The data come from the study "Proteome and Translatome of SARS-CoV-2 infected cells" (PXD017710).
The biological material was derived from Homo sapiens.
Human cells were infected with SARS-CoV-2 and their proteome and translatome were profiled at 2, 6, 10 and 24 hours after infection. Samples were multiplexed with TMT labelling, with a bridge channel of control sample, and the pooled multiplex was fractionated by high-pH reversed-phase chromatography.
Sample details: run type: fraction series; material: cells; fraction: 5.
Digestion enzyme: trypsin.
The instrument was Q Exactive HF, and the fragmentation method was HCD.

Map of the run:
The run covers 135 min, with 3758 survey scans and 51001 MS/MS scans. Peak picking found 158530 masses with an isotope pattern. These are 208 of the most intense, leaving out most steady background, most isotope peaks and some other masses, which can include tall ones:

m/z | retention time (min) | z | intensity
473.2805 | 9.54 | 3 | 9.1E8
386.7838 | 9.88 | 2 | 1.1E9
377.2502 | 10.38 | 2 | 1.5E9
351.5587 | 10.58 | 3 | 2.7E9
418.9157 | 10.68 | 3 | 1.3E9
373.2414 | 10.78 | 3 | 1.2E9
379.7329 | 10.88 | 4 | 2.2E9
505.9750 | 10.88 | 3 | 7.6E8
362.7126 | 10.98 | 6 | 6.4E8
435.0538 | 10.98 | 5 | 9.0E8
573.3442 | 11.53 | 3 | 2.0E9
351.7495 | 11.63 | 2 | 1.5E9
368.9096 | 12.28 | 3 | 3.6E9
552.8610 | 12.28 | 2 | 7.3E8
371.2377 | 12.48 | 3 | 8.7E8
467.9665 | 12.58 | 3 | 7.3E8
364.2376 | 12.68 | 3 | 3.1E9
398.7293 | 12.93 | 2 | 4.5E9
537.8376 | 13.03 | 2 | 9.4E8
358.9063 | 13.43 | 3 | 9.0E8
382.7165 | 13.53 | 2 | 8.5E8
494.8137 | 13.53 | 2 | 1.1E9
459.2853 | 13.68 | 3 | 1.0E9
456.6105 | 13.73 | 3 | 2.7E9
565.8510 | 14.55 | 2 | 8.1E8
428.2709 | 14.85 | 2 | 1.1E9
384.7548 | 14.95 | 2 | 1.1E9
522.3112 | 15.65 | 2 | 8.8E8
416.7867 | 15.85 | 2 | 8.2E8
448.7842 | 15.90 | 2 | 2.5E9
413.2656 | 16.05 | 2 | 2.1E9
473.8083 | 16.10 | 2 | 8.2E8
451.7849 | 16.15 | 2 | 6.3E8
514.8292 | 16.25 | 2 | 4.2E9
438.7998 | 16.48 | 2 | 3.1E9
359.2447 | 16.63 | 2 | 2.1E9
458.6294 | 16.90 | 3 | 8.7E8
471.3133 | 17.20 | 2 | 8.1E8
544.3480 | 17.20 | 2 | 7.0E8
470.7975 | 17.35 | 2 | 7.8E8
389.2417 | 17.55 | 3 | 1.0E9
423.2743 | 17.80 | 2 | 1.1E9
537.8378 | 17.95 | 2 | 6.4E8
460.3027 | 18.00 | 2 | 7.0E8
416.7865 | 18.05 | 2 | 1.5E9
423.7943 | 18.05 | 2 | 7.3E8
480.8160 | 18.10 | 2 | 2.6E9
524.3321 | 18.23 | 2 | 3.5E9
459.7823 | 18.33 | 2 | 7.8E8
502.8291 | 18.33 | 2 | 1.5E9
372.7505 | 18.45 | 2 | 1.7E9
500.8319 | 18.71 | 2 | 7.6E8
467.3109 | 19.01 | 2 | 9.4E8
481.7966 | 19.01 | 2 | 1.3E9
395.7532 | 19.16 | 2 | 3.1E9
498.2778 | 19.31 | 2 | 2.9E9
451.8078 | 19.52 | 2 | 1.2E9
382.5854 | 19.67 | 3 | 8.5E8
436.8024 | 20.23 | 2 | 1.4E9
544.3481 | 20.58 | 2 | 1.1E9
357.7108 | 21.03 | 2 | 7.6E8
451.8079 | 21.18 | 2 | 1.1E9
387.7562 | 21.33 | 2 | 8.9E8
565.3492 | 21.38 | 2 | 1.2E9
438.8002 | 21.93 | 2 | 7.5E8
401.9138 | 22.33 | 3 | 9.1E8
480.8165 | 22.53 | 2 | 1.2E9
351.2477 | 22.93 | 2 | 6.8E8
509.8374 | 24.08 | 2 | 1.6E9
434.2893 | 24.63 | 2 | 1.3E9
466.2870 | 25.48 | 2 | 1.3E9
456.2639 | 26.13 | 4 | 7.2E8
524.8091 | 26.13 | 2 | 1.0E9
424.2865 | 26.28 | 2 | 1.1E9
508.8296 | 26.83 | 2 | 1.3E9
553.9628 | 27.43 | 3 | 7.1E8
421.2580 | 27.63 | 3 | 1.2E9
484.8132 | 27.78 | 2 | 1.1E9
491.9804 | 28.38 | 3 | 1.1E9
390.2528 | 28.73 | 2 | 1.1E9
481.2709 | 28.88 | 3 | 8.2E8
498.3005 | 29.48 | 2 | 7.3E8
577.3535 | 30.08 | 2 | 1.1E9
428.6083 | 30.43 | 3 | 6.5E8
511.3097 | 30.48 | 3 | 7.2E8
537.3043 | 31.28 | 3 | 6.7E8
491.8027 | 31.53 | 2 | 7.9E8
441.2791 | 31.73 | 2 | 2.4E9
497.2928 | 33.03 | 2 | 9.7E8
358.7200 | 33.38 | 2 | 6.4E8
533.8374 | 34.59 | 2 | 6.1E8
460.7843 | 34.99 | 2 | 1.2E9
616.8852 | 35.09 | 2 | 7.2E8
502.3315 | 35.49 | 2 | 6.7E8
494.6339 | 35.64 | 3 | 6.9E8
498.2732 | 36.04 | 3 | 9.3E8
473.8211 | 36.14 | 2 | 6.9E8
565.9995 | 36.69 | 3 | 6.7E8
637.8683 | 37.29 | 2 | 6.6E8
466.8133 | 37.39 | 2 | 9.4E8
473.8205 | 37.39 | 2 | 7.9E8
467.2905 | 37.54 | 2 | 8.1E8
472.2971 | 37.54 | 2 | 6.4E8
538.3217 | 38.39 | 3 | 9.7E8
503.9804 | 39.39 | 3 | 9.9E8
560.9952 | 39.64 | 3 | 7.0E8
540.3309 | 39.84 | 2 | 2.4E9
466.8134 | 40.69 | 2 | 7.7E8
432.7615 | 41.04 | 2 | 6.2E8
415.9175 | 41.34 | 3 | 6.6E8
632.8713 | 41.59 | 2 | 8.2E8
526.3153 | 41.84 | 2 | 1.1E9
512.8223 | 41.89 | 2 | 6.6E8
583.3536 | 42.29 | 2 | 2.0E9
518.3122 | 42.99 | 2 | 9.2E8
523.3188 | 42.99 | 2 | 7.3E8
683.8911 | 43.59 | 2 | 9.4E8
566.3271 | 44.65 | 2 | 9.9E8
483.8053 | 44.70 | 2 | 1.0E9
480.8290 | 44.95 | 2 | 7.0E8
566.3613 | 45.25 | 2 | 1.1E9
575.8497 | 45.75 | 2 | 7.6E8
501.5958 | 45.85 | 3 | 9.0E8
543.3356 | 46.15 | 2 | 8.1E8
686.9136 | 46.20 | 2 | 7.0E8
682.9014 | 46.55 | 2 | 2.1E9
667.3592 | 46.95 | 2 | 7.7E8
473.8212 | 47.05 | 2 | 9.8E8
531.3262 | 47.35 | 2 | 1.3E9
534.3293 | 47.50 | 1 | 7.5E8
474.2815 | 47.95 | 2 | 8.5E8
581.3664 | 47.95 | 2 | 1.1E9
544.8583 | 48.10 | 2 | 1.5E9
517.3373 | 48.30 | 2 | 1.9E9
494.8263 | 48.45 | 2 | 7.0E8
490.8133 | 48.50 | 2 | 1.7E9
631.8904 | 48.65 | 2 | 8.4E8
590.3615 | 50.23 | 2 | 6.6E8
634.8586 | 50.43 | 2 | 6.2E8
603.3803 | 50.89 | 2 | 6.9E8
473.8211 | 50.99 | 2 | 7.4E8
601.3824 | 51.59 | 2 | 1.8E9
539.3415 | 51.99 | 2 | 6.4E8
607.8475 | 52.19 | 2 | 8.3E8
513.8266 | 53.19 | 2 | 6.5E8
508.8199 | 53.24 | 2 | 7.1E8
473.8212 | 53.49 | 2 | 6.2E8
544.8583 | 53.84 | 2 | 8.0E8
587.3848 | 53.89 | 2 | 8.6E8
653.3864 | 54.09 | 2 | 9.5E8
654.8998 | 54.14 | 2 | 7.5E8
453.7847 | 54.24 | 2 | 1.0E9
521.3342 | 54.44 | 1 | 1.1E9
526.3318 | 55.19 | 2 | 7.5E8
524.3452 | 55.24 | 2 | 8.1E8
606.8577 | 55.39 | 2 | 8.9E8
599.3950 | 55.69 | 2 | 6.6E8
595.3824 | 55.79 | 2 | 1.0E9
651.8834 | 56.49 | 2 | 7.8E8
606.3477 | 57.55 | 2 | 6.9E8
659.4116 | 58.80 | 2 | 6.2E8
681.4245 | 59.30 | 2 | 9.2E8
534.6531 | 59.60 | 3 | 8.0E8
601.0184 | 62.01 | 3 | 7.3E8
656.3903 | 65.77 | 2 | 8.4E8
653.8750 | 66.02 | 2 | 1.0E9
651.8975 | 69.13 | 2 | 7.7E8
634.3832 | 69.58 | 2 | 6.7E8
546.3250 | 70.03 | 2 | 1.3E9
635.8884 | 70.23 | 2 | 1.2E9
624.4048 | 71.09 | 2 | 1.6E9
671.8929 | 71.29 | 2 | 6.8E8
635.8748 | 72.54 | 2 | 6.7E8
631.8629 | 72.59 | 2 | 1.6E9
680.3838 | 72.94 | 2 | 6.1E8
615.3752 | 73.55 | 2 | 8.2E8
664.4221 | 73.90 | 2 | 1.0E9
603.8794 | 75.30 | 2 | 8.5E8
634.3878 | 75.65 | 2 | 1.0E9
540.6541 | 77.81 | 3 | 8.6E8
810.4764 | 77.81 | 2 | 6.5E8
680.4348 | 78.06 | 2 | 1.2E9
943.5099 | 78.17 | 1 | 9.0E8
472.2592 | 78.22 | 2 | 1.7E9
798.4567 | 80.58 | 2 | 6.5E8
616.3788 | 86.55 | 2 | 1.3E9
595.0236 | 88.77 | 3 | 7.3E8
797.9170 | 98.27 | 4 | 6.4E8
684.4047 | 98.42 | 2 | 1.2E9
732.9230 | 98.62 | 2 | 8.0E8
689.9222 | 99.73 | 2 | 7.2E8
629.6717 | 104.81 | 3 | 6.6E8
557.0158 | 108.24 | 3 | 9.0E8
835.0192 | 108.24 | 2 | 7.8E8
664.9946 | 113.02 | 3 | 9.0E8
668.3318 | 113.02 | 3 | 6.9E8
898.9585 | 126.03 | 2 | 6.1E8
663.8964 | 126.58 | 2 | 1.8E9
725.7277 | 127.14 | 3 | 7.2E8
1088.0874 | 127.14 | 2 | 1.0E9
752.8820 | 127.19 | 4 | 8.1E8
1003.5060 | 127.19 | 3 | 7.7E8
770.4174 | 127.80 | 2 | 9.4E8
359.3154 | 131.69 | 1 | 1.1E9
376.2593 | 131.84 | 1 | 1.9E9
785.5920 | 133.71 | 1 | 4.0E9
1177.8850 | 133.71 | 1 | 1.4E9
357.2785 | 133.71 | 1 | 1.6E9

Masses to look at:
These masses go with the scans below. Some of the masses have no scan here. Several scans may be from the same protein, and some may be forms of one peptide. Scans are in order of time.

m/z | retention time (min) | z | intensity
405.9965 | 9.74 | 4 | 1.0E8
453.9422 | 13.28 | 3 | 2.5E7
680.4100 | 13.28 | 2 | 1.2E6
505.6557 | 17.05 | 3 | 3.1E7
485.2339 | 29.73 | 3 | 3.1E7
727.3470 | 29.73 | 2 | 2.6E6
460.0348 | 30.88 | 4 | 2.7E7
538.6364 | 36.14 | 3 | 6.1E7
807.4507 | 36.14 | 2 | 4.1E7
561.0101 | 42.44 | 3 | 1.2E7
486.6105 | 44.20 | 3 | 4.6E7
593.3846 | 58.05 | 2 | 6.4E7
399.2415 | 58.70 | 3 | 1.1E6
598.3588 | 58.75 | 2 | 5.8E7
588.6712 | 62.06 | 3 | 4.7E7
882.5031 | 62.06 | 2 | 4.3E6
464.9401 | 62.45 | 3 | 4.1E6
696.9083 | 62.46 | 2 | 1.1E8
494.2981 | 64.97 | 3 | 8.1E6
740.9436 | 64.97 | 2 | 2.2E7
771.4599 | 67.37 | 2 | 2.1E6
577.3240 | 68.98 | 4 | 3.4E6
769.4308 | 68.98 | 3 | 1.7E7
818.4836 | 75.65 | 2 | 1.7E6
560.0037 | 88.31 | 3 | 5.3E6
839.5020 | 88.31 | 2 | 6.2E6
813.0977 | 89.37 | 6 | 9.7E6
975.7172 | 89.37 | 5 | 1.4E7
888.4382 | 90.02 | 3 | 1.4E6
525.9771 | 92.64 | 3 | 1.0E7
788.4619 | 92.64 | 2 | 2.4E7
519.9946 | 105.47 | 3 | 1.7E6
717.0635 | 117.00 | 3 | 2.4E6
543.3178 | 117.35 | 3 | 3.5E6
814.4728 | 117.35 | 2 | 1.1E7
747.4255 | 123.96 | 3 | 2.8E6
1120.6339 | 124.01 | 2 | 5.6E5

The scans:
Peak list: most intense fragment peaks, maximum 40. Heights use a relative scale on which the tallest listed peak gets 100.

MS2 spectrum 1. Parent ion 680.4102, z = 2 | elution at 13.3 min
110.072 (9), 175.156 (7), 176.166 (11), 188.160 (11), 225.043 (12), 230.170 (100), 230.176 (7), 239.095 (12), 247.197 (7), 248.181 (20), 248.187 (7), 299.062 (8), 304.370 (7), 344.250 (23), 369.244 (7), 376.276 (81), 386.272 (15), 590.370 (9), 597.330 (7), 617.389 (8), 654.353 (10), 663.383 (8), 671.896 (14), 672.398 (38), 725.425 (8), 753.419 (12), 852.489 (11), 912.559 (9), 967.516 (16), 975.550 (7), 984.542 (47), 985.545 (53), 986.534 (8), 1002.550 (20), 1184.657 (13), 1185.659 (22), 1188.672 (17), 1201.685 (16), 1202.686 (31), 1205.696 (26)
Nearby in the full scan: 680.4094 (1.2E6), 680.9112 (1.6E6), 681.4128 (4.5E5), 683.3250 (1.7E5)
Assignment: (tmt)-RNNGVVDK(tmt)
Reliability: 0.85
From: Bifunctional purine biosynthesis protein ATIC (ATIC, P31939)
What each peak is:
cleaved tag 230.170
y1 376.276
b1 386.272
y3 590.370
b3-NH3 597.330
b4-NH3 654.353
precursor-NH3 2+ 671.896
b5-NH3 753.419
b6-NH3 852.489
b7-NH3 967.516
b7 984.542
b7 iso1 985.545

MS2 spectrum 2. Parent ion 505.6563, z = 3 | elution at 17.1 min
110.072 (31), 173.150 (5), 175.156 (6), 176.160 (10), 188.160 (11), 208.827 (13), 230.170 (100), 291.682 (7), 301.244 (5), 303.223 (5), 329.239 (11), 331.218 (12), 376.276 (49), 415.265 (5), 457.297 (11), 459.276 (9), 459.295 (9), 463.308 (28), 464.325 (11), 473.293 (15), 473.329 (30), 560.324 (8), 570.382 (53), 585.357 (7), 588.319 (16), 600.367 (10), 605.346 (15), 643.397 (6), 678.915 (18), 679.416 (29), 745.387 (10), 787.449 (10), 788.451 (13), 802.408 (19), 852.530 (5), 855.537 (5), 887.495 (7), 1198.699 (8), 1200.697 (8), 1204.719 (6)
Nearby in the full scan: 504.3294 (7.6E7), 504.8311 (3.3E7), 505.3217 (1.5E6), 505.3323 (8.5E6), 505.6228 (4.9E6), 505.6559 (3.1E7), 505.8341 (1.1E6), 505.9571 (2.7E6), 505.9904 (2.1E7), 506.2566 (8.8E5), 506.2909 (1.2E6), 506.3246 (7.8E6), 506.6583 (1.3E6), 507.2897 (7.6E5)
Assignment: (tmt)-TQEK(tmt)PPK(tmt)
Reliability: 0.99
From: Charged multivesicular body protein 3 (CHMP3, Q9Y3E7)
What each peak is:
cleaved tag 230.170
a1 303.223
b1 331.218
y1 376.276
b2 459.276
y4 2+ 464.325
b4 2+ 473.293
y2 473.329
a3 560.324
y3 570.382
b3 588.319

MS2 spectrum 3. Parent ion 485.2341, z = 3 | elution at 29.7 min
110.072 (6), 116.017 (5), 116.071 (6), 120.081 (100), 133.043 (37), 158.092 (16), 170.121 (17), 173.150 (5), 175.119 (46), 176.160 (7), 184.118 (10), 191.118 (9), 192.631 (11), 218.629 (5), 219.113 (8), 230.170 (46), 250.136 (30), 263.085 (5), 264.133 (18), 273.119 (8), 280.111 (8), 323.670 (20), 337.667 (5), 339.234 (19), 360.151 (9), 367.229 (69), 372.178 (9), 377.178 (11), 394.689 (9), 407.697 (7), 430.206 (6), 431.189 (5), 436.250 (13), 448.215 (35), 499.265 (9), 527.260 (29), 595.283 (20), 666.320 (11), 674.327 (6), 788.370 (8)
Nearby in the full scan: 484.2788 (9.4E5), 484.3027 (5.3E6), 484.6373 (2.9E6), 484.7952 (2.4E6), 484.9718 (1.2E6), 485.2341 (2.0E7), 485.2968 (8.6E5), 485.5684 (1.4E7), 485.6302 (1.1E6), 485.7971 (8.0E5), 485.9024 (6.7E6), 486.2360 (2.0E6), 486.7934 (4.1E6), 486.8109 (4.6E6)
Assignment: (tmt)-HC(cam)FNAFASDR
Reliability: 0.99
From: Polypeptide N-acetylgalactosaminyltransferase 3 (GALNT3, Q14435) (or a close relative)
What each peak is:
imm. H 110.072
imm. F 120.081
imm. C(cam) 133.043
y1-NH3 158.092
y1 175.119
b1 2+ 184.118
internal AF-CO 191.118
internal AF 219.113
cleaved tag 230.170
b2 2+ 264.133
y2-NH3 273.119
b3 2+ 337.667
a1 339.234
y3-NH3 360.151
b1 367.229
y3 377.178
b4 2+ 394.689
b5 2+ 430.206
y4-NH3 431.189
y4 448.215
a2 499.265
b2 527.260
y5 595.283
y6 666.320
b3 674.327
b4 788.370

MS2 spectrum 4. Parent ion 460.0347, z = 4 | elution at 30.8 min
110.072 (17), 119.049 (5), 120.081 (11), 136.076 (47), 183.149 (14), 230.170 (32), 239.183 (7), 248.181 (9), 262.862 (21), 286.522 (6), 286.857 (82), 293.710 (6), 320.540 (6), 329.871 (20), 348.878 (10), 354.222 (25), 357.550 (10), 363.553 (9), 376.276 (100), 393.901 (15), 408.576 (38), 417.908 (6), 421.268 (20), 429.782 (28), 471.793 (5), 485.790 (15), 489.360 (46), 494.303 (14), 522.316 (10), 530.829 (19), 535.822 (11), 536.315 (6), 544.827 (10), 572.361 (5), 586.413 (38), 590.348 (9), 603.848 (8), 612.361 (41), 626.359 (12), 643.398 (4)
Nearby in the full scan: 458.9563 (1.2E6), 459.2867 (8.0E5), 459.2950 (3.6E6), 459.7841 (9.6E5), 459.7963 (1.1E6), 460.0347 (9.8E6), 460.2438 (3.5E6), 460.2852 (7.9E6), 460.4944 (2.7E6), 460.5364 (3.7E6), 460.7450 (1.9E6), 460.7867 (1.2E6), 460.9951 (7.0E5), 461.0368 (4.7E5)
Assignment: (tmt)-RK(tmt)DETYPIK(tmt)
Reliability: 0.99
From: Polypeptide N-acetylgalactosaminyltransferase 3 (GALNT3, Q14435) (or a close relative)
What each peak is:
imm. Y 136.076
cleaved tag 230.170
b3 3+ 286.857
y3 2+ 293.710
b4 3+ 329.871
b5 3+ 363.553
y1 376.276
b6 3+ 417.908
b3-NH3 2+ 421.268
b3 2+ 429.782
b4-NH3 2+ 485.790
y2 489.360
b4 2+ 494.303
b5-H2O 2+ 535.822
b5-NH3 2+ 536.315
b5 2+ 544.827
y3 586.413
b6 2+ 626.359

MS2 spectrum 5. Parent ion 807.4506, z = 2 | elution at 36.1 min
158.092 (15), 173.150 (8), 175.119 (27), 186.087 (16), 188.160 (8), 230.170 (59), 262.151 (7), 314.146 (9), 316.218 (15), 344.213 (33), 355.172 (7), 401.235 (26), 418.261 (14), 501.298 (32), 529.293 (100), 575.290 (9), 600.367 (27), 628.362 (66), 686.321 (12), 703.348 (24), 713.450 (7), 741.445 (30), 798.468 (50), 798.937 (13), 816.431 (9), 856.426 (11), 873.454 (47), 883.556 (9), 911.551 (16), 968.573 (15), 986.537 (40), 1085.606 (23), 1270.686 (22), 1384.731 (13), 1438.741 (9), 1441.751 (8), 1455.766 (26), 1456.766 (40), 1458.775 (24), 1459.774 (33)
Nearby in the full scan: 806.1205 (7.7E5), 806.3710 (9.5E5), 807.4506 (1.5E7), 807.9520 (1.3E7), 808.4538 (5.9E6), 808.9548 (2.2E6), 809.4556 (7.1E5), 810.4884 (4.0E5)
Assignment: (tmt)-NGQVIGIGAGQQSR
Reliability: 0.99
From: Bifunctional purine biosynthesis protein ATIC (ATIC, P31939)
What each peak is:
y1-NH3 158.092
y1 175.119
internal GQ 186.087
cleaved tag 230.170
y2 262.151
internal GQQ 314.146
a1 316.218
b1 344.213
b2 401.235
a3 501.298
b3 529.293
y5 575.290
a4 600.367
b4 628.362
y7-NH3 686.321
y7 703.348
a5 713.450
b5 741.445
b6 798.468
precursor-NH3 2+ 798.937
y8 816.431
y9-NH3 856.426
y9 873.454
a7 883.556
b7 911.551
b8 968.573
y10 986.537
y11 1085.606
y13 1270.686

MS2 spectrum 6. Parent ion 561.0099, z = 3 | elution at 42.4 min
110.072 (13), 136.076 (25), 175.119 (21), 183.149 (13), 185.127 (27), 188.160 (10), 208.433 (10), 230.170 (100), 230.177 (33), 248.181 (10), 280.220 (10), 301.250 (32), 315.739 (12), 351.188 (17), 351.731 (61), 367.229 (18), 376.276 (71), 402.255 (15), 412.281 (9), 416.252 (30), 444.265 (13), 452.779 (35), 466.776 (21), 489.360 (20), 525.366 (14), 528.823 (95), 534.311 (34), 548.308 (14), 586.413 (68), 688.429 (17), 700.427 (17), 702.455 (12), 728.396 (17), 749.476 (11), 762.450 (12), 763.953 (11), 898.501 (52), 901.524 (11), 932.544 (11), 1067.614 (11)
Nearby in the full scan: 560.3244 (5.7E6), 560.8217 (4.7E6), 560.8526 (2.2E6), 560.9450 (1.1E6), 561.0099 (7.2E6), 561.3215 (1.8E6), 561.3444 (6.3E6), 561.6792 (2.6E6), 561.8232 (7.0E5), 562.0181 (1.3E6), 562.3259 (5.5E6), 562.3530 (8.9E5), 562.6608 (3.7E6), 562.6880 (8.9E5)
Relative to scan 4, this peptide measures about 156.10 Da lighter. The peaks in common include that scan's y1, y2 and y3. Moved by the same mass, divided by the ion's charge: scan 4's b3 2+ to 351.731 (b2 2+ here), b4 2+ to 416.252 (b3 2+ here), b5 2+ to 466.776 (b4 2+ here), b6 2+ to 548.308 (b5 2+ here).
Assignment: (tmt)-K(tmt)DETYPIK(tmt)
Reliability: 0.99
From: Polypeptide N-acetylgalactosaminyltransferase 3 (GALNT3, Q14435) (or a close relative)
What each peak is:
imm. Y 136.076
cleaved tag 230.170
b2 2+ 351.731
y1 376.276
b3 2+ 416.252
b4 2+ 466.776
y2 489.360
b5 2+ 548.308
y3 586.413
b2 702.455
y4 749.476
b4 932.544

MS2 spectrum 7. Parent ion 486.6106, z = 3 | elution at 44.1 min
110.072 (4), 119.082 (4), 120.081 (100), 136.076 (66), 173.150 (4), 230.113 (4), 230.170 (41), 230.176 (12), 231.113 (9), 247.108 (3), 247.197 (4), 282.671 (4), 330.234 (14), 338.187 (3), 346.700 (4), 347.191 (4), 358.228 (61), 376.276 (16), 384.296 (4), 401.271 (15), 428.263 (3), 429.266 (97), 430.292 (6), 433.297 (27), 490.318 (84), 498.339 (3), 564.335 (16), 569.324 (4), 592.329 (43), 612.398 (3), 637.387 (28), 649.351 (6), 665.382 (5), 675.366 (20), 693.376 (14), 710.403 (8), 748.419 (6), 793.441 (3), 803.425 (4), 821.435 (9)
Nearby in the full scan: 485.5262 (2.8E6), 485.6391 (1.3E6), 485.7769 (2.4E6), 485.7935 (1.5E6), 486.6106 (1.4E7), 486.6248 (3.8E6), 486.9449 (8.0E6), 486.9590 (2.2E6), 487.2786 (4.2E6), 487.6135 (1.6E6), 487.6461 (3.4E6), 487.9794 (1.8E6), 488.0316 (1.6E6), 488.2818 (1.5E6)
Assignment: (tmt)-QAYTQFGGK(tmt)
Reliability: 0.99
From: Proteasome subunit alpha type-4 (PSMA4, P25789)
What each peak is:
imm. F 120.081
imm. Y 136.076
internal TQ 230.113
cleaved tag 230.170
a1 330.234
b1 358.228
y1 376.276
a2 401.271
b2 429.266
y2 433.297
y3 490.318
a3 564.335
b3 592.329
y4 637.387
a4 665.382
b4-H2O 675.366
b4 693.376
y5-NH3 748.419
a5 793.441
b5-H2O 803.425
b5 821.435

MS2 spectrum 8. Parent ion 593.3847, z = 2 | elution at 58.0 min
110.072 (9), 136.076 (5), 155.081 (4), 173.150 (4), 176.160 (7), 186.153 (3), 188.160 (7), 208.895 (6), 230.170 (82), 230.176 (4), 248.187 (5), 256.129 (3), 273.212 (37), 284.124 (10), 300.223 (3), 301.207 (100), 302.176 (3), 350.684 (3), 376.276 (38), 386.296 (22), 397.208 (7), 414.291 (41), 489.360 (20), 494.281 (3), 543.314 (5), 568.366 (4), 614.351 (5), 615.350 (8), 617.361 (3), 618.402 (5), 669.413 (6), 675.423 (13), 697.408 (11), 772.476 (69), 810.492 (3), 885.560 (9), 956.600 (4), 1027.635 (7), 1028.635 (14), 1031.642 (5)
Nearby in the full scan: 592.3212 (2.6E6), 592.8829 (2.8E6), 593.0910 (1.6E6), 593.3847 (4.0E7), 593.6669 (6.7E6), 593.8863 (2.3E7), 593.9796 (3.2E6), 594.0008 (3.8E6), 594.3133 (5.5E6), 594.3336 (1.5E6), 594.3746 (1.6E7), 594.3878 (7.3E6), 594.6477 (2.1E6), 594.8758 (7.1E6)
Assignment: (tmt)-ALALPDK(tmt)
Reliability: 0.50
Not ruled out: (tmt)-ALDLPAK(tmt) [0.05]
What each peak is under the best match:
cleaved tag 230.170
a1 273.212
b1 301.207
y1 376.276
a2 386.296
internal ALPD 397.208
b2 414.291
y5 772.476
b6 810.492
y6 885.560

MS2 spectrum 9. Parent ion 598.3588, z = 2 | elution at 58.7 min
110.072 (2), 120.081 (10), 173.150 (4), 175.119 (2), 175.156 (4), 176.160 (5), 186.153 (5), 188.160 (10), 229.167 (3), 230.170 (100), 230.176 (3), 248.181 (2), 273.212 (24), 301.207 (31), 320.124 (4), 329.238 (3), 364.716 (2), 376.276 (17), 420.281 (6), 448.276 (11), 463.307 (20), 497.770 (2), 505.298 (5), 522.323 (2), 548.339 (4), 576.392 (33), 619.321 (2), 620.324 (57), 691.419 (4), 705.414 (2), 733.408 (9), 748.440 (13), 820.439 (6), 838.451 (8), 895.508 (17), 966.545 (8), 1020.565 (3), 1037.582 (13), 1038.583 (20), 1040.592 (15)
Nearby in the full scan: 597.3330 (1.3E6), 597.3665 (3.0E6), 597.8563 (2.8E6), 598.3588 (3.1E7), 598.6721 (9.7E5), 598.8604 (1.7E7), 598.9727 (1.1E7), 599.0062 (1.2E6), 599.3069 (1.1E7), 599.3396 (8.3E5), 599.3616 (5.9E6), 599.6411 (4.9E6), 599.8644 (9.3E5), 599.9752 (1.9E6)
Assignment: (tmt)-AFGDLSK(tmt)
Reliability: 0.99
From: Polypeptide N-acetylgalactosaminyltransferase 3 (GALNT3, Q14435)
What each peak is:
imm. F 120.081
cleaved tag 230.170
a1 273.212
b1 301.207
internal FGD 320.124
y1 376.276
a2 420.281
b2 448.276
y2 463.307
b3 505.298
y3 576.392
b4 620.324
y4 691.419
a5 705.414
b5 733.408
y5 748.440
b6 820.439
y6 895.508

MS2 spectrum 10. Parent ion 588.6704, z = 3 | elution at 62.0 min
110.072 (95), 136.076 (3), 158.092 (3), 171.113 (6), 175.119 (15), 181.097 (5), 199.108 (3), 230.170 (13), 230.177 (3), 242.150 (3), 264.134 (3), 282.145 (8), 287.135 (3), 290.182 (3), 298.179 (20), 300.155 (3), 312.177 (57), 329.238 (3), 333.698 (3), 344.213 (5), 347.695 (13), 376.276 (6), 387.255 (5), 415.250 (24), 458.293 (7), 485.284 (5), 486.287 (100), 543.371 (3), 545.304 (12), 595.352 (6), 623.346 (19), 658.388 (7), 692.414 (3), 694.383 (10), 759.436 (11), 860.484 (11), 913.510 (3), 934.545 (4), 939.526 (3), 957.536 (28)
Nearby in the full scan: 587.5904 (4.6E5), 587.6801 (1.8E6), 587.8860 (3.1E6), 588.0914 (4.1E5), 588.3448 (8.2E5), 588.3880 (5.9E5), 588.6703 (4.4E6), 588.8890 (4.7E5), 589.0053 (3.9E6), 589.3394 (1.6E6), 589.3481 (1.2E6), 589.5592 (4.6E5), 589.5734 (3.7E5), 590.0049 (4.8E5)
Assignment: (tmt)-NAAHALPTTLGALER
Reliability: 0.99
From: Procollagen galactosyltransferase 1 (COLGALT1, Q8NBJ5)
What each peak is:
imm. H 110.072
y1-NH3 158.092
internal LG 171.113
y1 175.119
internal PT-H2O 181.097
internal PT 199.108
cleaved tag 230.170
internal LGA 242.150
internal PTT-H2O 282.145
y2-NH3 287.135
internal PTT 300.155
b4 2+ 312.177
b1 344.213
b5 2+ 347.695
a2 387.255
b2 415.250
a3 458.293
b3 486.287
y5 545.304
a4 595.352
b4 623.346
y6 658.388
b5 694.383
y7 759.436
y8 860.484
y9-H2O 939.526
y9 957.536

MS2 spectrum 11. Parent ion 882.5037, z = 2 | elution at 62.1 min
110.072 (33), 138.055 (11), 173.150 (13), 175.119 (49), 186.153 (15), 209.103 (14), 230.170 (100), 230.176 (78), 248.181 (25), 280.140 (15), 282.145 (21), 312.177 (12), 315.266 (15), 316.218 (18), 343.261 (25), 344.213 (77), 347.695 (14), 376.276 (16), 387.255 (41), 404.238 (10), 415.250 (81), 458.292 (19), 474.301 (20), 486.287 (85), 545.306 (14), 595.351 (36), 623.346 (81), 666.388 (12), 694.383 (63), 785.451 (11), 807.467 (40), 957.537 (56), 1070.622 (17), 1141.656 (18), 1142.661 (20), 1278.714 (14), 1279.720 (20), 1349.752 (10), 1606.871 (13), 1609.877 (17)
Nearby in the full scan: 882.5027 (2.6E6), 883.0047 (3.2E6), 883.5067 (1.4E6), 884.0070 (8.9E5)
Same neutral mass as scan 10, in a different charge state and at about the same time. Shared peaks include scan 10's b1, b2, b3, b4, b5, y1, y5 and y9.
Assignment: (tmt)-NAAHALPTTLGALER
Reliability: 0.99
From: Procollagen galactosyltransferase 1 (COLGALT1, Q8NBJ5)
What each peak is:
imm. H 110.072
y1 175.119
internal AH 209.103
cleaved tag 230.170
internal AAH 280.140
a1 316.218
b1 344.213
a2 387.255
b2 415.250
a3 458.292
b3 486.287
y5 545.306
a4 595.351
b4 623.346
a5 666.388
b5 694.383
b6 807.467
y9 957.537
y10 1070.622
y11 1141.656
y11 iso1 1142.661
y12 1278.714
y12 iso1 1279.720
y13 1349.752

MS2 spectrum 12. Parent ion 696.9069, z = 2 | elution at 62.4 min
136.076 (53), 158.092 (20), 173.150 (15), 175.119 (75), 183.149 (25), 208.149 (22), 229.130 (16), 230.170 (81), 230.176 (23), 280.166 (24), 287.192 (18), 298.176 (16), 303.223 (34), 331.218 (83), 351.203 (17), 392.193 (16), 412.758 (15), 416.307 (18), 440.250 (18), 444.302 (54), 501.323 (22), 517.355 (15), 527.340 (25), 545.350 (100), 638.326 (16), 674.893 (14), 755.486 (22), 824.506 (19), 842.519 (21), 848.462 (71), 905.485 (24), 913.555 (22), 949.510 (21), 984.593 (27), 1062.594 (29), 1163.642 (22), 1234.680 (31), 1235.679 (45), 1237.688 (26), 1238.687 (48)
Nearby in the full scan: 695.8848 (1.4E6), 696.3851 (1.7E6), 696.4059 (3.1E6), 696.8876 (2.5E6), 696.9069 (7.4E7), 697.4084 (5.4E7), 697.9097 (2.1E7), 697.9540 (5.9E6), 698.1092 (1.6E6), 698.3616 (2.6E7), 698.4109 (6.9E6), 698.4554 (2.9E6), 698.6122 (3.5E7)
Assignment: (tmt)-TLTPISAAYAR
Reliability: 0.99
From: Bifunctional purine biosynthesis protein ATIC (ATIC, P31939)
What each peak is:
imm. Y 136.076
y1-NH3 158.092
y1 175.119
y2-NH3 229.130
cleaved tag 230.170
internal PIS-H2O 280.166
internal PIS 298.176
a1 303.223
b1 331.218
y3-NH3 392.193
a2 416.307
internal PISAA 440.250
b2 444.302
a3 517.355
b3-H2O 527.340
b3 545.350
y6 638.326
b5 755.486
b6-H2O 824.506
b6 842.519
y8 848.462
b7 913.555
y9 949.510
b8 984.593
y10 1062.594

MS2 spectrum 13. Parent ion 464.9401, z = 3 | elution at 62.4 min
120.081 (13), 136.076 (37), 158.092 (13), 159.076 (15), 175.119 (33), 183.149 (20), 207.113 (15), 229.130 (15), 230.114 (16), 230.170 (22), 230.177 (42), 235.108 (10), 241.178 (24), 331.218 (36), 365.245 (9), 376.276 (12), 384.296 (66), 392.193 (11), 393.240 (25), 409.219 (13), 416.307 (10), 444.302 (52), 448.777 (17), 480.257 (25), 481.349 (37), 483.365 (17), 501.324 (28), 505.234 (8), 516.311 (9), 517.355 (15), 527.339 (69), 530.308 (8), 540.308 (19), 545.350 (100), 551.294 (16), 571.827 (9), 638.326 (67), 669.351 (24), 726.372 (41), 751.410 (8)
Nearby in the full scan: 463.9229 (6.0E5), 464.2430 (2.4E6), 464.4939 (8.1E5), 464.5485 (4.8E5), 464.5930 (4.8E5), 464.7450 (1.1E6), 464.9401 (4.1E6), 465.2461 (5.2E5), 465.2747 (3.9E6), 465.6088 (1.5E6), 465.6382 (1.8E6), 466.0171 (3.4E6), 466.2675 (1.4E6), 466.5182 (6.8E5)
The same neutral mass as scan 12, in a different charge state and at about the same time. Shared peaks include scan 12's b1, b2, b3, y1 and y6.
Assignment: (tmt)-TLTPISAAYAR
Reliability: 0.99
From: Bifunctional purine biosynthesis protein ATIC (ATIC, P31939)
What each peak is:
imm. Y 136.076
y1-NH3 158.092
internal SA 159.076
y1 175.119
internal AY-CO 207.113
y2-NH3 229.130
internal SAA 230.114
cleaved tag 230.170
internal AY 235.108
b1 331.218
y3-NH3 392.193
y3 409.219
a2 416.307
b2 444.302
y4 480.257
a3 517.355
b3-H2O 527.339
b3 545.350
y5 551.294
y6 638.326
y7 751.410

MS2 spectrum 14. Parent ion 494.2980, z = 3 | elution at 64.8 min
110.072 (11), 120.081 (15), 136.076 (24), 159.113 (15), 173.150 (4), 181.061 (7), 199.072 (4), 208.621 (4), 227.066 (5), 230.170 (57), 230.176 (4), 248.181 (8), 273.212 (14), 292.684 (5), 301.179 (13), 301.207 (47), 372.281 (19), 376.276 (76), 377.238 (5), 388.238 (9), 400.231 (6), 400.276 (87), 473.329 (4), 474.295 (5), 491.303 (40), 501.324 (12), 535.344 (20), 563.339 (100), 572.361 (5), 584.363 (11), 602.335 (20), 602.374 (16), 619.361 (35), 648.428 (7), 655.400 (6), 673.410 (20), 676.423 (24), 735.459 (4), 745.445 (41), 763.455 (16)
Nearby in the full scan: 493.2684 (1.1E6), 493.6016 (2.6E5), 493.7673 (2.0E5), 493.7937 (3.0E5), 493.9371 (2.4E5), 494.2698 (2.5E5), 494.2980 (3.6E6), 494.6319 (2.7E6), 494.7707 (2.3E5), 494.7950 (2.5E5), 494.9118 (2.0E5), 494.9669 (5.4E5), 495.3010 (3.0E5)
Assignment: (tmt)-AVYISVQDK(tmt)
Reliability: 0.99
From: Protein PBDC1 (PBDC1, Q9BVG4)
What each peak is:
imm. Y 136.076
cleaved tag 230.170
a1 273.212
y3-H2O 2+ 301.179
b1 301.207
a2 372.281
y1 376.276
b2 400.276
y2 491.303
a3 535.344
b3 563.339
y3-NH3 602.335
y3 619.361
a4 648.428
b4 676.423
a5 735.459
b5-H2O 745.445
b5 763.455

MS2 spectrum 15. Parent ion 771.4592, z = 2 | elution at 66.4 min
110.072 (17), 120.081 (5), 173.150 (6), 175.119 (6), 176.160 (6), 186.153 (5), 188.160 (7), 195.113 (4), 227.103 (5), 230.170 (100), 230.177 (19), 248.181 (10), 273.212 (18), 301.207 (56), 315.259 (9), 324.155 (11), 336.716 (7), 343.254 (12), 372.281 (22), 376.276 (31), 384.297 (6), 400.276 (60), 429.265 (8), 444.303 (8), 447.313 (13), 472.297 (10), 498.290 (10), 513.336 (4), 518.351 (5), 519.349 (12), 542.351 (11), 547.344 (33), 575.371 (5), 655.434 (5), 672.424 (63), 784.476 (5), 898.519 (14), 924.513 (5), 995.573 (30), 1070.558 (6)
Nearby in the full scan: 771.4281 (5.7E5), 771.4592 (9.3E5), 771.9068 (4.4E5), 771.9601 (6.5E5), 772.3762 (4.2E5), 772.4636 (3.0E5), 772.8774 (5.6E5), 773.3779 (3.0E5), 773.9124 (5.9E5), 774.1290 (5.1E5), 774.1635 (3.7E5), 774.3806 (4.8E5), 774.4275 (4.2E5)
Assignment: (tmt)-AVFPPEPGAAK(tmt)
Reliability: 0.99
From: Uncharacterized protein C2orf72 (C2orf72, A6NCS6)
What each peak is:
imm. F 120.081
internal PP 195.113
internal PE 227.103
cleaved tag 230.170
a1 273.212
b1 301.207
internal PPE 324.155
y5 2+ 336.716
a2 372.281
y1 376.276
b2 400.276
y2 447.313
y8 2+ 498.290
y3 518.351
a3 519.349
b3 547.344
y4 575.371
y5 672.424
y7 898.519
y8 995.573

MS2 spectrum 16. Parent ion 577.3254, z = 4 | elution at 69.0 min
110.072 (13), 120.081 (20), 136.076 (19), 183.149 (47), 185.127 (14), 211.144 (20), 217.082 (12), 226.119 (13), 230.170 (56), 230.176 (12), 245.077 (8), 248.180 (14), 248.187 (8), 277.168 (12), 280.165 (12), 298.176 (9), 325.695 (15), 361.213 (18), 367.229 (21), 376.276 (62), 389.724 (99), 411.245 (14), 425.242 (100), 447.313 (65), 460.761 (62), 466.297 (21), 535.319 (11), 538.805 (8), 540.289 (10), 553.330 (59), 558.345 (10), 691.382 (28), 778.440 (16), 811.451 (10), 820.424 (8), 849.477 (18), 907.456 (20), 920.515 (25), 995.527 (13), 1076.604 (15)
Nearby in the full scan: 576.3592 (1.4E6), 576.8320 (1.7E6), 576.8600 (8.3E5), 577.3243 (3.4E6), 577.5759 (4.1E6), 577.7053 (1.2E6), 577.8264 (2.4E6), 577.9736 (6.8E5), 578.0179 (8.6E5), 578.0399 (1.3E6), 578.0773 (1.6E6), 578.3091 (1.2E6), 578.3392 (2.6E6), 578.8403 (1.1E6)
Assignment: (tmt)-HVSPAGAAVGIPLSEDEAK(tmt)
Reliability: 0.99
From: Bifunctional purine biosynthesis protein ATIC (ATIC, P31939)
What each peak is:
imm. H 110.072
internal IP-CO 183.149
internal IP 211.144
internal SE 217.082
internal PAG 226.119
cleaved tag 230.170
internal ED 245.077
b3 2+ 277.168
y3-NH3 2+ 280.165
internal PLS 298.176
b4 2+ 325.695
b5 2+ 361.213
b1 367.229
y1 376.276
b6 2+ 389.724
b7 2+ 425.242
y2 447.313
b8 2+ 460.761
b2 466.297
b3-H2O 535.319
b10 2+ 538.805
b3 553.330
y3-H2O 558.345
y4 691.382
b6 778.440
y5 820.424
b7 849.477
y6 907.456
b8 920.515
b10 1076.604

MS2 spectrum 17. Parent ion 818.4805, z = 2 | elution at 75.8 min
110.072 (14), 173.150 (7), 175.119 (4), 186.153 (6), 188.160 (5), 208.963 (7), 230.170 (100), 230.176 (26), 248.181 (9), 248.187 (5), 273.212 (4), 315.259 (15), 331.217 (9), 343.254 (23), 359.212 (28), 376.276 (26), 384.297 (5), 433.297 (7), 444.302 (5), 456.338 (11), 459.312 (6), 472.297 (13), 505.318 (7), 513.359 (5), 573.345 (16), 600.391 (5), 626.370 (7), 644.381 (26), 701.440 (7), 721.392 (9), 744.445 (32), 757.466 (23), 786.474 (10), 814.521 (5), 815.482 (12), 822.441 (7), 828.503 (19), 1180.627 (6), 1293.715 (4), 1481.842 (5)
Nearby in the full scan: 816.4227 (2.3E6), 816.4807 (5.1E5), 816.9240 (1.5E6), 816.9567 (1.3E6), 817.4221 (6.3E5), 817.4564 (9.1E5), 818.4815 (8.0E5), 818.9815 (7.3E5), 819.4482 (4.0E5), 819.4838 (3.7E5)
Assignment: (tmt)-LLGSTLTSEEK(tmt)
Reliability: 0.99
From: Actin-related protein 5 (ACTR5, Q9H9F9)
What each peak is:
cleaved tag 230.170
a1 315.259
b1 343.254
y1 376.276
b2 456.338
y2 505.318
b3 513.359
b4 600.391
b5 701.440
y4 721.392
b6 814.521
y5 822.441
y9 1180.627
y10 1293.715

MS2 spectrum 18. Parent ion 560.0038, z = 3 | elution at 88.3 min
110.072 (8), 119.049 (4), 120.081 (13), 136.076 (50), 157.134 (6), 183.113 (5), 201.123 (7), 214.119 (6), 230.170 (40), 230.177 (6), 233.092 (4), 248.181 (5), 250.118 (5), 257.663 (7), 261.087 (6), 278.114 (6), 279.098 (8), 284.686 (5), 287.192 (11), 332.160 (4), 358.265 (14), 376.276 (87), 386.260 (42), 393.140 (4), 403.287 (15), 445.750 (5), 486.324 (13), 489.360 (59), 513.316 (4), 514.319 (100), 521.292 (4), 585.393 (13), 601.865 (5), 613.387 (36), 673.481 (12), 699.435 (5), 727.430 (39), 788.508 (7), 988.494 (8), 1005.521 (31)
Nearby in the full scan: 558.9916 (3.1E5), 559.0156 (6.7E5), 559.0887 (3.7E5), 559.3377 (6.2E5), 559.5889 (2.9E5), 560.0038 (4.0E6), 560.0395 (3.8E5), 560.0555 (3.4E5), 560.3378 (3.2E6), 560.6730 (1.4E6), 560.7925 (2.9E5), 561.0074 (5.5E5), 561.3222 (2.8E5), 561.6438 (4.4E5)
Assignment: (tmt)-GVQVNYDLALK(tmt)
Reliability: 0.99
From: Protein sel-1 homolog 1 (SEL1L, Q9UBV2)
What each peak is:
imm. Y 136.076
internal VN 214.119
cleaved tag 230.170
internal NY-CO 250.118
internal NY 278.114
internal YD 279.098
b1 287.192
a2 358.265
y1 376.276
b2 386.260
internal NYD 393.140
a3 486.324
y2 489.360
b3 514.319
a4 585.393
b4 613.387
y4 673.481
a5 699.435
b5 727.430
y5 788.508
b7-NH3 988.494
b7 1005.521

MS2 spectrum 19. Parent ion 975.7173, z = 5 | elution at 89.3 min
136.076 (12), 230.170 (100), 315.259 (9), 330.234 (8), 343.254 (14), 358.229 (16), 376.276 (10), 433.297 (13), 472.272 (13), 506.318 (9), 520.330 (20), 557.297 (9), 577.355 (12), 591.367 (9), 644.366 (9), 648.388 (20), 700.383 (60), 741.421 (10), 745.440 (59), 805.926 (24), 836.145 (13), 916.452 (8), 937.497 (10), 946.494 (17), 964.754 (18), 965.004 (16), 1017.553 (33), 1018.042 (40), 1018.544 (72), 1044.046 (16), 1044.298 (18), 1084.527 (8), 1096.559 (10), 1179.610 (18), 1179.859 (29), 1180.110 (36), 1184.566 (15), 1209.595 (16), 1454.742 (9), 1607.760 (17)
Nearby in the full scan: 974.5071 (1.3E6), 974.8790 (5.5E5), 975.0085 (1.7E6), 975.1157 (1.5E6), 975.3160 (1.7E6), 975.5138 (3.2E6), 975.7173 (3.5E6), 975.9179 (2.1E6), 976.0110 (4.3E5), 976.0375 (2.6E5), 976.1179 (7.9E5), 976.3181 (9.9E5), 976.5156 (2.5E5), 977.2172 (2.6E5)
Assignment: (tmt)-QNIDAGERPC(cam)LQGYYTAAELK(tmt)PVLDRPPQDSNAPGASGK(tmt) isolated at M+3
Reliability: 0.90
From: Polypeptide N-acetylgalactosaminyltransferase 3 (GALNT3, Q14435)
What each peak is:
imm. Y 136.076
cleaved tag 230.170
a1 330.234
b1 358.229
y1 376.276
y2 433.297
b2 472.272
y3 520.330
b8 2+ 557.297
y4 591.367
y5 648.388
b4 700.383
y6 745.440
y14 2+ 805.926
b14 2+ 916.452
b21 3+ 946.494
y9 1017.553
y18 2+ 1018.042
y18 2+ iso1 1018.544
b8-NH3 1096.559
y13 1454.742

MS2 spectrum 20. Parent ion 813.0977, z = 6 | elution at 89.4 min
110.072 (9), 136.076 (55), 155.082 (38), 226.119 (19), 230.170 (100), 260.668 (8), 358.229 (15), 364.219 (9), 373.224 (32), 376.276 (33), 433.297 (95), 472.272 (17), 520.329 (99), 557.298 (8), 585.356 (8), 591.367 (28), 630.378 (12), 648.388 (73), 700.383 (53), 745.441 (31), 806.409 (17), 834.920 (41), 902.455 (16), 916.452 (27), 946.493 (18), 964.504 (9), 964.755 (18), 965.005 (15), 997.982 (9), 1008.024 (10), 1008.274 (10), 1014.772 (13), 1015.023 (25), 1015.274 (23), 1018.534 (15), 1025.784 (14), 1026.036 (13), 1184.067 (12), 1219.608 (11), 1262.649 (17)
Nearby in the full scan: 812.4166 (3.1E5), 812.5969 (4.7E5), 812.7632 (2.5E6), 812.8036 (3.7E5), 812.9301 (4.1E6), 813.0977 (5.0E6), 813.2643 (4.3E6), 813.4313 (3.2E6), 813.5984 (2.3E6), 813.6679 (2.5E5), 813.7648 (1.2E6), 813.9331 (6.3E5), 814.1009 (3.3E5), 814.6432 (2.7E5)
Assignment: (tmt)-QNIDAGERPC(cam)LQGYYTAAELK(tmt)PVLDRPPQDSNAPGASGK(tmt) isolated at M+2
Reliability: 0.90
From: Polypeptide N-acetylgalactosaminyltransferase 3 (GALNT3, Q14435)
What each peak is:
imm. Y 136.076
internal PG 155.082
internal PQ 226.119
cleaved tag 230.170
y3 2+ 260.668
b1 358.229
y6-H2O 2+ 364.219
y6 2+ 373.224
y1 376.276
y2 433.297
b2 472.272
y3 520.329
b8 2+ 557.298
b3 585.356
y4 591.367
y5-H2O 630.378
y5 648.388
b4 700.383
y6 745.441
b12 2+ 806.409
b13 2+ 834.920
b14 2+ 916.452
b21 3+ 946.493
b15 2+ 997.982
b19 2+ 1184.067

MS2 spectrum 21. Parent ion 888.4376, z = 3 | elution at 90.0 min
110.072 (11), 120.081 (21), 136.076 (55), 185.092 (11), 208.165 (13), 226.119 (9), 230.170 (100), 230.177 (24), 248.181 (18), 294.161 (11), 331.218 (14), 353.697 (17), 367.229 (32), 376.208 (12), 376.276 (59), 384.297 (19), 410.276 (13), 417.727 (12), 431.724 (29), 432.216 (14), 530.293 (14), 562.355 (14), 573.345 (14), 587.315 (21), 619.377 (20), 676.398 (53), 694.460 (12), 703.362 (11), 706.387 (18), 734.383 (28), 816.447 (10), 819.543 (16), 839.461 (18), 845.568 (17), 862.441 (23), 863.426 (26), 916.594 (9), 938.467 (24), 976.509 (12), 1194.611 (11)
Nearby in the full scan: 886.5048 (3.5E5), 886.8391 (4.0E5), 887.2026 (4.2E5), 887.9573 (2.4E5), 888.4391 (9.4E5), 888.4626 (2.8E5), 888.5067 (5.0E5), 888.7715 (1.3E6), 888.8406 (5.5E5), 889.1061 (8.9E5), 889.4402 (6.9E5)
Assignment: (tmt)-HYGFQ(deam)LYQSDPSGNYGGWK(tmt)
Reliability: 0.90
From: Proteasome subunit alpha type-4 (PSMA4, P25789)
What each peak is:
imm. H 110.072
imm. F 120.081
imm. Y 136.076
internal PS 185.092
cleaved tag 230.170
b3 2+ 294.161
b1 367.229
y1 376.276
b5 2+ 432.216
b2 530.293
y2 562.355
b3 587.315
y3 619.377
y4 676.398
a4 706.387
b4 734.383
y5 839.461
b5 863.426
b6 976.509
y9 1194.611

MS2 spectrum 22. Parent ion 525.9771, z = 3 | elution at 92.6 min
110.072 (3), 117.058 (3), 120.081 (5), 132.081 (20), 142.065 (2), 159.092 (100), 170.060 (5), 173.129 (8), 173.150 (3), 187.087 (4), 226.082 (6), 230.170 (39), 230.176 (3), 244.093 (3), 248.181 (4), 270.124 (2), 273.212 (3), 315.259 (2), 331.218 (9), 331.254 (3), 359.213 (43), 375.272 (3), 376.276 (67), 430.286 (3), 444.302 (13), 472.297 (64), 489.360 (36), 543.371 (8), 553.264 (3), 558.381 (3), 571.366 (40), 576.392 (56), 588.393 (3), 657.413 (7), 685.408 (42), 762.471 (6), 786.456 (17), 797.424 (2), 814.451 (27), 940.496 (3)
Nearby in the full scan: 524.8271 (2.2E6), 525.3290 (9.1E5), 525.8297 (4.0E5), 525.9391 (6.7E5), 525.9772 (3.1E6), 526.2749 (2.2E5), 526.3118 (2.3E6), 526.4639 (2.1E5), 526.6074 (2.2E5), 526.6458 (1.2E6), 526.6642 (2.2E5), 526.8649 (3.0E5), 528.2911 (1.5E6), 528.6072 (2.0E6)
Assignment: (tmt)-ELVNEWSLK(tmt)
Reliability: 0.99
From: Charged multivesicular body protein 3 (CHMP3, Q9Y3E7)
What each peak is:
imm. W 159.092
internal NE-H2O 226.082
cleaved tag 230.170
internal NE 244.093
a1 331.218
b1 359.213
y1 376.276
a2 444.302
b2 472.297
y2 489.360
a3 543.371
y3-H2O 558.381
b3 571.366
y3 576.392
a4 657.413
b4 685.408
y4 762.471
a5 786.456
b5-NH3 797.424
b5 814.451

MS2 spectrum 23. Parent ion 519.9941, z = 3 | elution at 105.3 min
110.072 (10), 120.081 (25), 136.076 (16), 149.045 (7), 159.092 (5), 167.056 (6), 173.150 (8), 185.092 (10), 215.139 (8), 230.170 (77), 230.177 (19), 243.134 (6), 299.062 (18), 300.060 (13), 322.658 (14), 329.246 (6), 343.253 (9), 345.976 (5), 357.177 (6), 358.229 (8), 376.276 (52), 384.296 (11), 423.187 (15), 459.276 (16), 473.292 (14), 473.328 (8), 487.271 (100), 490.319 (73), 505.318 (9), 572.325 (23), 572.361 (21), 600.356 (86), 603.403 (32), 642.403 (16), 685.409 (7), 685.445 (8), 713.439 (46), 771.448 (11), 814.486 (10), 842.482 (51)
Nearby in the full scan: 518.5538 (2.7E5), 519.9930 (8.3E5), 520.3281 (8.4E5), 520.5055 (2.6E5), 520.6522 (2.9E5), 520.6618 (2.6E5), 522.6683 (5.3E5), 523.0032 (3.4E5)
Assignment: (tmt)-AGEIIEIINK(tmt)
Reliability: 0.99
From: Nucleoside diphosphate kinase homolog 7 (NME7, Q9Y5B8)
What each peak is:
internal EI-CO 215.139
cleaved tag 230.170
internal EI 243.134
b2 358.229
y1 376.276
a3 459.276
y2-NH3 473.292
b3 487.271
y2 490.319
a4 572.361
b4 600.356
y3 603.403
a5 685.445
b5 713.439
a6 814.486
b6 842.482

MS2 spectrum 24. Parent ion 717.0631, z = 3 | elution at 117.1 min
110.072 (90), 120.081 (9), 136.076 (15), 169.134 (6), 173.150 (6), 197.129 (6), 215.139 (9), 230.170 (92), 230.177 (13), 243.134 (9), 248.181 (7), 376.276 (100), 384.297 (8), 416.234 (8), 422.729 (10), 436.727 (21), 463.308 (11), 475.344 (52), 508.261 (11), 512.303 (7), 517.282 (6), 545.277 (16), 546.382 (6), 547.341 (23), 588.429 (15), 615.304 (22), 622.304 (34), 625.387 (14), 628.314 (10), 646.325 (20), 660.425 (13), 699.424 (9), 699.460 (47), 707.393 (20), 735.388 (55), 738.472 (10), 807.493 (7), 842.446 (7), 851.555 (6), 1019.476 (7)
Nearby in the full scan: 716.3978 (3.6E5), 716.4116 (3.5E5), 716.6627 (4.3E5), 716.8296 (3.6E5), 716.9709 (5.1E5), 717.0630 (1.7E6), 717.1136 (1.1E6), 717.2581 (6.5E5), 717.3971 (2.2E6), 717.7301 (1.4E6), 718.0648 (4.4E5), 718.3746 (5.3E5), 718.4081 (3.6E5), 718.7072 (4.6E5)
Assignment: (tmt)-YDNLHLEDLFIGNK(tmt)
Reliability: 0.99
From: Nucleoside diphosphate kinase homolog 7 (NME7, Q9Y5B8)
What each peak is:
imm. H 110.072
imm. F 120.081
imm. Y 136.076
internal LE-CO 215.139
cleaved tag 230.170
internal LE 243.134
y1 376.276
b5 2+ 436.727
b2 508.261
y3 547.341
b8 2+ 615.304
b3 622.304
y4 660.425
a4 707.393
b4 735.388
y5 807.493

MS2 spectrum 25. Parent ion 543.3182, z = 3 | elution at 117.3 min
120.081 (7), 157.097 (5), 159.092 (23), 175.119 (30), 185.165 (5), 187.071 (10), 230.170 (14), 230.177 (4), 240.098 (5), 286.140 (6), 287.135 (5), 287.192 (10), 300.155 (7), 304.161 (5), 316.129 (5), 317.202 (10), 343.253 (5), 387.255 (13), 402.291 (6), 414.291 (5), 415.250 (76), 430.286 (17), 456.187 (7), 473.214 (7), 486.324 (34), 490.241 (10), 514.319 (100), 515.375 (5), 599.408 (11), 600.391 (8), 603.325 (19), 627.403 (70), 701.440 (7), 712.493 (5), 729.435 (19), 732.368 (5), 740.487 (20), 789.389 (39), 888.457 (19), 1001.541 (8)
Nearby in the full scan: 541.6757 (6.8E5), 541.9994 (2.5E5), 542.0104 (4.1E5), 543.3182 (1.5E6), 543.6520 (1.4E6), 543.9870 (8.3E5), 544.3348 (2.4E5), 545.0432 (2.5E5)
Assignment: (tmt)-GQVLLVGELWER
Reliability: 0.99
From: Uncharacterized protein C2orf72 (C2orf72, A6NCS6)
What each peak is:
internal VG 157.097
imm. W 159.092
y1 175.119
internal GE 187.071
cleaved tag 230.170
internal VGE 286.140
y2-NH3 287.135
b1 287.192
internal GEL 300.155
y2 304.161
internal WE 316.129
a2 387.255
b2 415.250
y3-NH3 473.214
a3 486.324
y3 490.241
b3 514.319
a4 599.408
y4 603.325
b4 627.403
a5 712.493
y5 732.368
b5 740.487
y6 789.389
y7 888.457
y8 1001.541

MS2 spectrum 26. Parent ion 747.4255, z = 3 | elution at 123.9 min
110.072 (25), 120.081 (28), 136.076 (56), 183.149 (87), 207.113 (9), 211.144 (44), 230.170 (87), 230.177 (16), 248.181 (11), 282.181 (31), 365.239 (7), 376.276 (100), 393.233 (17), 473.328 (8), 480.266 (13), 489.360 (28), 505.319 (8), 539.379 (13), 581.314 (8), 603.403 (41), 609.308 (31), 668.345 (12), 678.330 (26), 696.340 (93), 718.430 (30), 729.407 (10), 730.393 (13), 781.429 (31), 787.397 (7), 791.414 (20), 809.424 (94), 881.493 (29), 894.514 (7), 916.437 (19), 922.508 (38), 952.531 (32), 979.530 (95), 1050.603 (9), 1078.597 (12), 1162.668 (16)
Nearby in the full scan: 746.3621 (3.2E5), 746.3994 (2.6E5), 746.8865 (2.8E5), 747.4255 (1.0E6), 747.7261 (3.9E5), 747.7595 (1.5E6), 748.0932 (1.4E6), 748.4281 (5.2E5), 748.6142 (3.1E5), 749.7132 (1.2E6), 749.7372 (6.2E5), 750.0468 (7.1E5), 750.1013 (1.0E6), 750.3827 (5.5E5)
Assignment: (tmt)-YSESLLGVPIAYDNIK(tmt)
Reliability: 0.99
From: DNA-directed RNA polymerase I subunit RPA43 (POLR1F, Q3B726)
What each peak is:
imm. Y 136.076
internal PI-CO 183.149
internal PI 211.144
cleaved tag 230.170
internal PIA 282.181
a1 365.239
y1 376.276
b1 393.233
b2 480.266
y2 489.360
a3 581.314
y3 603.403
b3 609.308
a4 668.345
b4-H2O 678.330
b4 696.340
y4 718.430
a5 781.429
b5-H2O 791.414
b5 809.424
y5 881.493
a6 894.514
b6 922.508
y6 952.531
b7 979.530
a8 1050.603
b8 1078.597
y8 1162.668

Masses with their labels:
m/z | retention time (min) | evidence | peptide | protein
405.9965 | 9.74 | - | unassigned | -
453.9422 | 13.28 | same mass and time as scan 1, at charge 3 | (tmt)-RNNGVVDK(tmt) | ATIC
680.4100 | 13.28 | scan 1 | (tmt)-RNNGVVDK(tmt) | ATIC
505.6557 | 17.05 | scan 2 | (tmt)-TQEK(tmt)PPK(tmt) | CHMP3
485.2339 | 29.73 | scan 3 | (tmt)-HC(cam)FNAFASDR | GALNT3 (or a close relative)
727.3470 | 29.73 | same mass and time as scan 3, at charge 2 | (tmt)-HC(cam)FNAFASDR | GALNT3 (or a close relative)
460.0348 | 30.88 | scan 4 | (tmt)-RK(tmt)DETYPIK(tmt) | GALNT3 (or a close relative)
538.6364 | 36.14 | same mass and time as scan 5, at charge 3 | (tmt)-NGQVIGIGAGQQSR | ATIC
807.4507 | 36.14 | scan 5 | (tmt)-NGQVIGIGAGQQSR | ATIC
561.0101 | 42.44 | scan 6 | (tmt)-K(tmt)DETYPIK(tmt) | GALNT3 (or a close relative)
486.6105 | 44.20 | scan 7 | (tmt)-QAYTQFGGK(tmt) | PSMA4
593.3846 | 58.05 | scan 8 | (tmt)-ALALPDK(tmt) (uncertain) | -
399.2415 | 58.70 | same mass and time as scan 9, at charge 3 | (tmt)-AFGDLSK(tmt) | GALNT3
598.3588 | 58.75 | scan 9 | (tmt)-AFGDLSK(tmt) | GALNT3
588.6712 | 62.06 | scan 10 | (tmt)-NAAHALPTTLGALER | COLGALT1
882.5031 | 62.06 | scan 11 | (tmt)-NAAHALPTTLGALER | COLGALT1
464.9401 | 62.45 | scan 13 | (tmt)-TLTPISAAYAR | ATIC
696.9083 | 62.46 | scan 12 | (tmt)-TLTPISAAYAR | ATIC
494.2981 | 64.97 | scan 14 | (tmt)-AVYISVQDK(tmt) | PBDC1
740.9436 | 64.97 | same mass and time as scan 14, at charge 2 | (tmt)-AVYISVQDK(tmt) | PBDC1
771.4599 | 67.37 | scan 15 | (tmt)-AVFPPEPGAAK(tmt) | C2orf72
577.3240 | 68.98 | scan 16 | (tmt)-HVSPAGAAVGIPLSEDEAK(tmt) | ATIC
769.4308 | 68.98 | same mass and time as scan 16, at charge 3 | (tmt)-HVSPAGAAVGIPLSEDEAK(tmt) | ATIC
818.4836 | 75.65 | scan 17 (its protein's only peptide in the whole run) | (tmt)-LLGSTLTSEEK(tmt) | ACTR5 (rests on one peptide)
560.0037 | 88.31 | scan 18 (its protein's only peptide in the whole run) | (tmt)-GVQVNYDLALK(tmt) | SEL1L (rests on one peptide)
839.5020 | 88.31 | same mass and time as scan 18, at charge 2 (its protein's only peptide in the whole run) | (tmt)-GVQVNYDLALK(tmt) | SEL1L (rests on one peptide)
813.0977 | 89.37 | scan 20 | (tmt)-QNIDAGERPC(cam)LQGYYTAAELK(tmt)PVLDRPPQDSNAPGASGK(tmt) isolated at M+2 | GALNT3
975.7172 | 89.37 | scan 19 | (tmt)-QNIDAGERPC(cam)LQGYYTAAELK(tmt)PVLDRPPQDSNAPGASGK(tmt) isolated at M+3 | GALNT3
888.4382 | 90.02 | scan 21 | (tmt)-HYGFQ(deam)LYQSDPSGNYGGWK(tmt) | PSMA4
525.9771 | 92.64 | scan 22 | (tmt)-ELVNEWSLK(tmt) | CHMP3
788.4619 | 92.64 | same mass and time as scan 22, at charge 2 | (tmt)-ELVNEWSLK(tmt) | CHMP3
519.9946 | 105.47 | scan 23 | (tmt)-AGEIIEIINK(tmt) | NME7
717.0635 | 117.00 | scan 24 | (tmt)-YDNLHLEDLFIGNK(tmt) | NME7
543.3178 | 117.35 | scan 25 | (tmt)-GQVLLVGELWER | C2orf72
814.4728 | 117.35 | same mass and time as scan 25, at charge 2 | (tmt)-GQVLLVGELWER | C2orf72
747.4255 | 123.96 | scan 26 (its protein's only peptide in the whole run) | (tmt)-YSESLLGVPIAYDNIK(tmt) | POLR1F (rests on one peptide)
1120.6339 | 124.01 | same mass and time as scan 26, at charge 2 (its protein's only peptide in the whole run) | (tmt)-YSESLLGVPIAYDNIK(tmt) | POLR1F (rests on one peptide)

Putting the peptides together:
- Scans 1, 5, 12, 13 and 16: 4 peptides of Bifunctional purine biosynthesis protein ATIC (ATIC, P31939). These scans cover residues 267-285, 295-305, 390-397 and 438-451 of its 592 residues.
- Scans 2 and 22: 2 peptides of Charged multivesicular body protein 3 (CHMP3, Q9Y3E7). These scans cover residues 7-22 of its 222 residues.
- Scans 3, 4, 6, 9, 19 and 20: 5 peptides of Polypeptide N-acetylgalactosaminyltransferase 3 (GALNT3, Q14435). These scans cover residues 88-126, 148-157, 350-358 and 466-472 of its 633 residues. 3 of the peptides could also come from a close relative.
- Scans 7 and 21: 2 peptides of Proteasome subunit alpha type-4 (PSMA4, P25789). These scans cover residues 119-127 and 142-160 of its 261 residues.
- Scans 15 and 25: 2 peptides of Uncharacterized protein C2orf72 (C2orf72, A6NCS6). These scans cover residues 31-42 and 55-65 of its 295 residues.
- Scans 23 and 24: 2 peptides of Nucleoside diphosphate kinase homolog 7 (NME7, Q9Y5B8). These scans cover residues 52-65 and 106-115 of its 376 residues.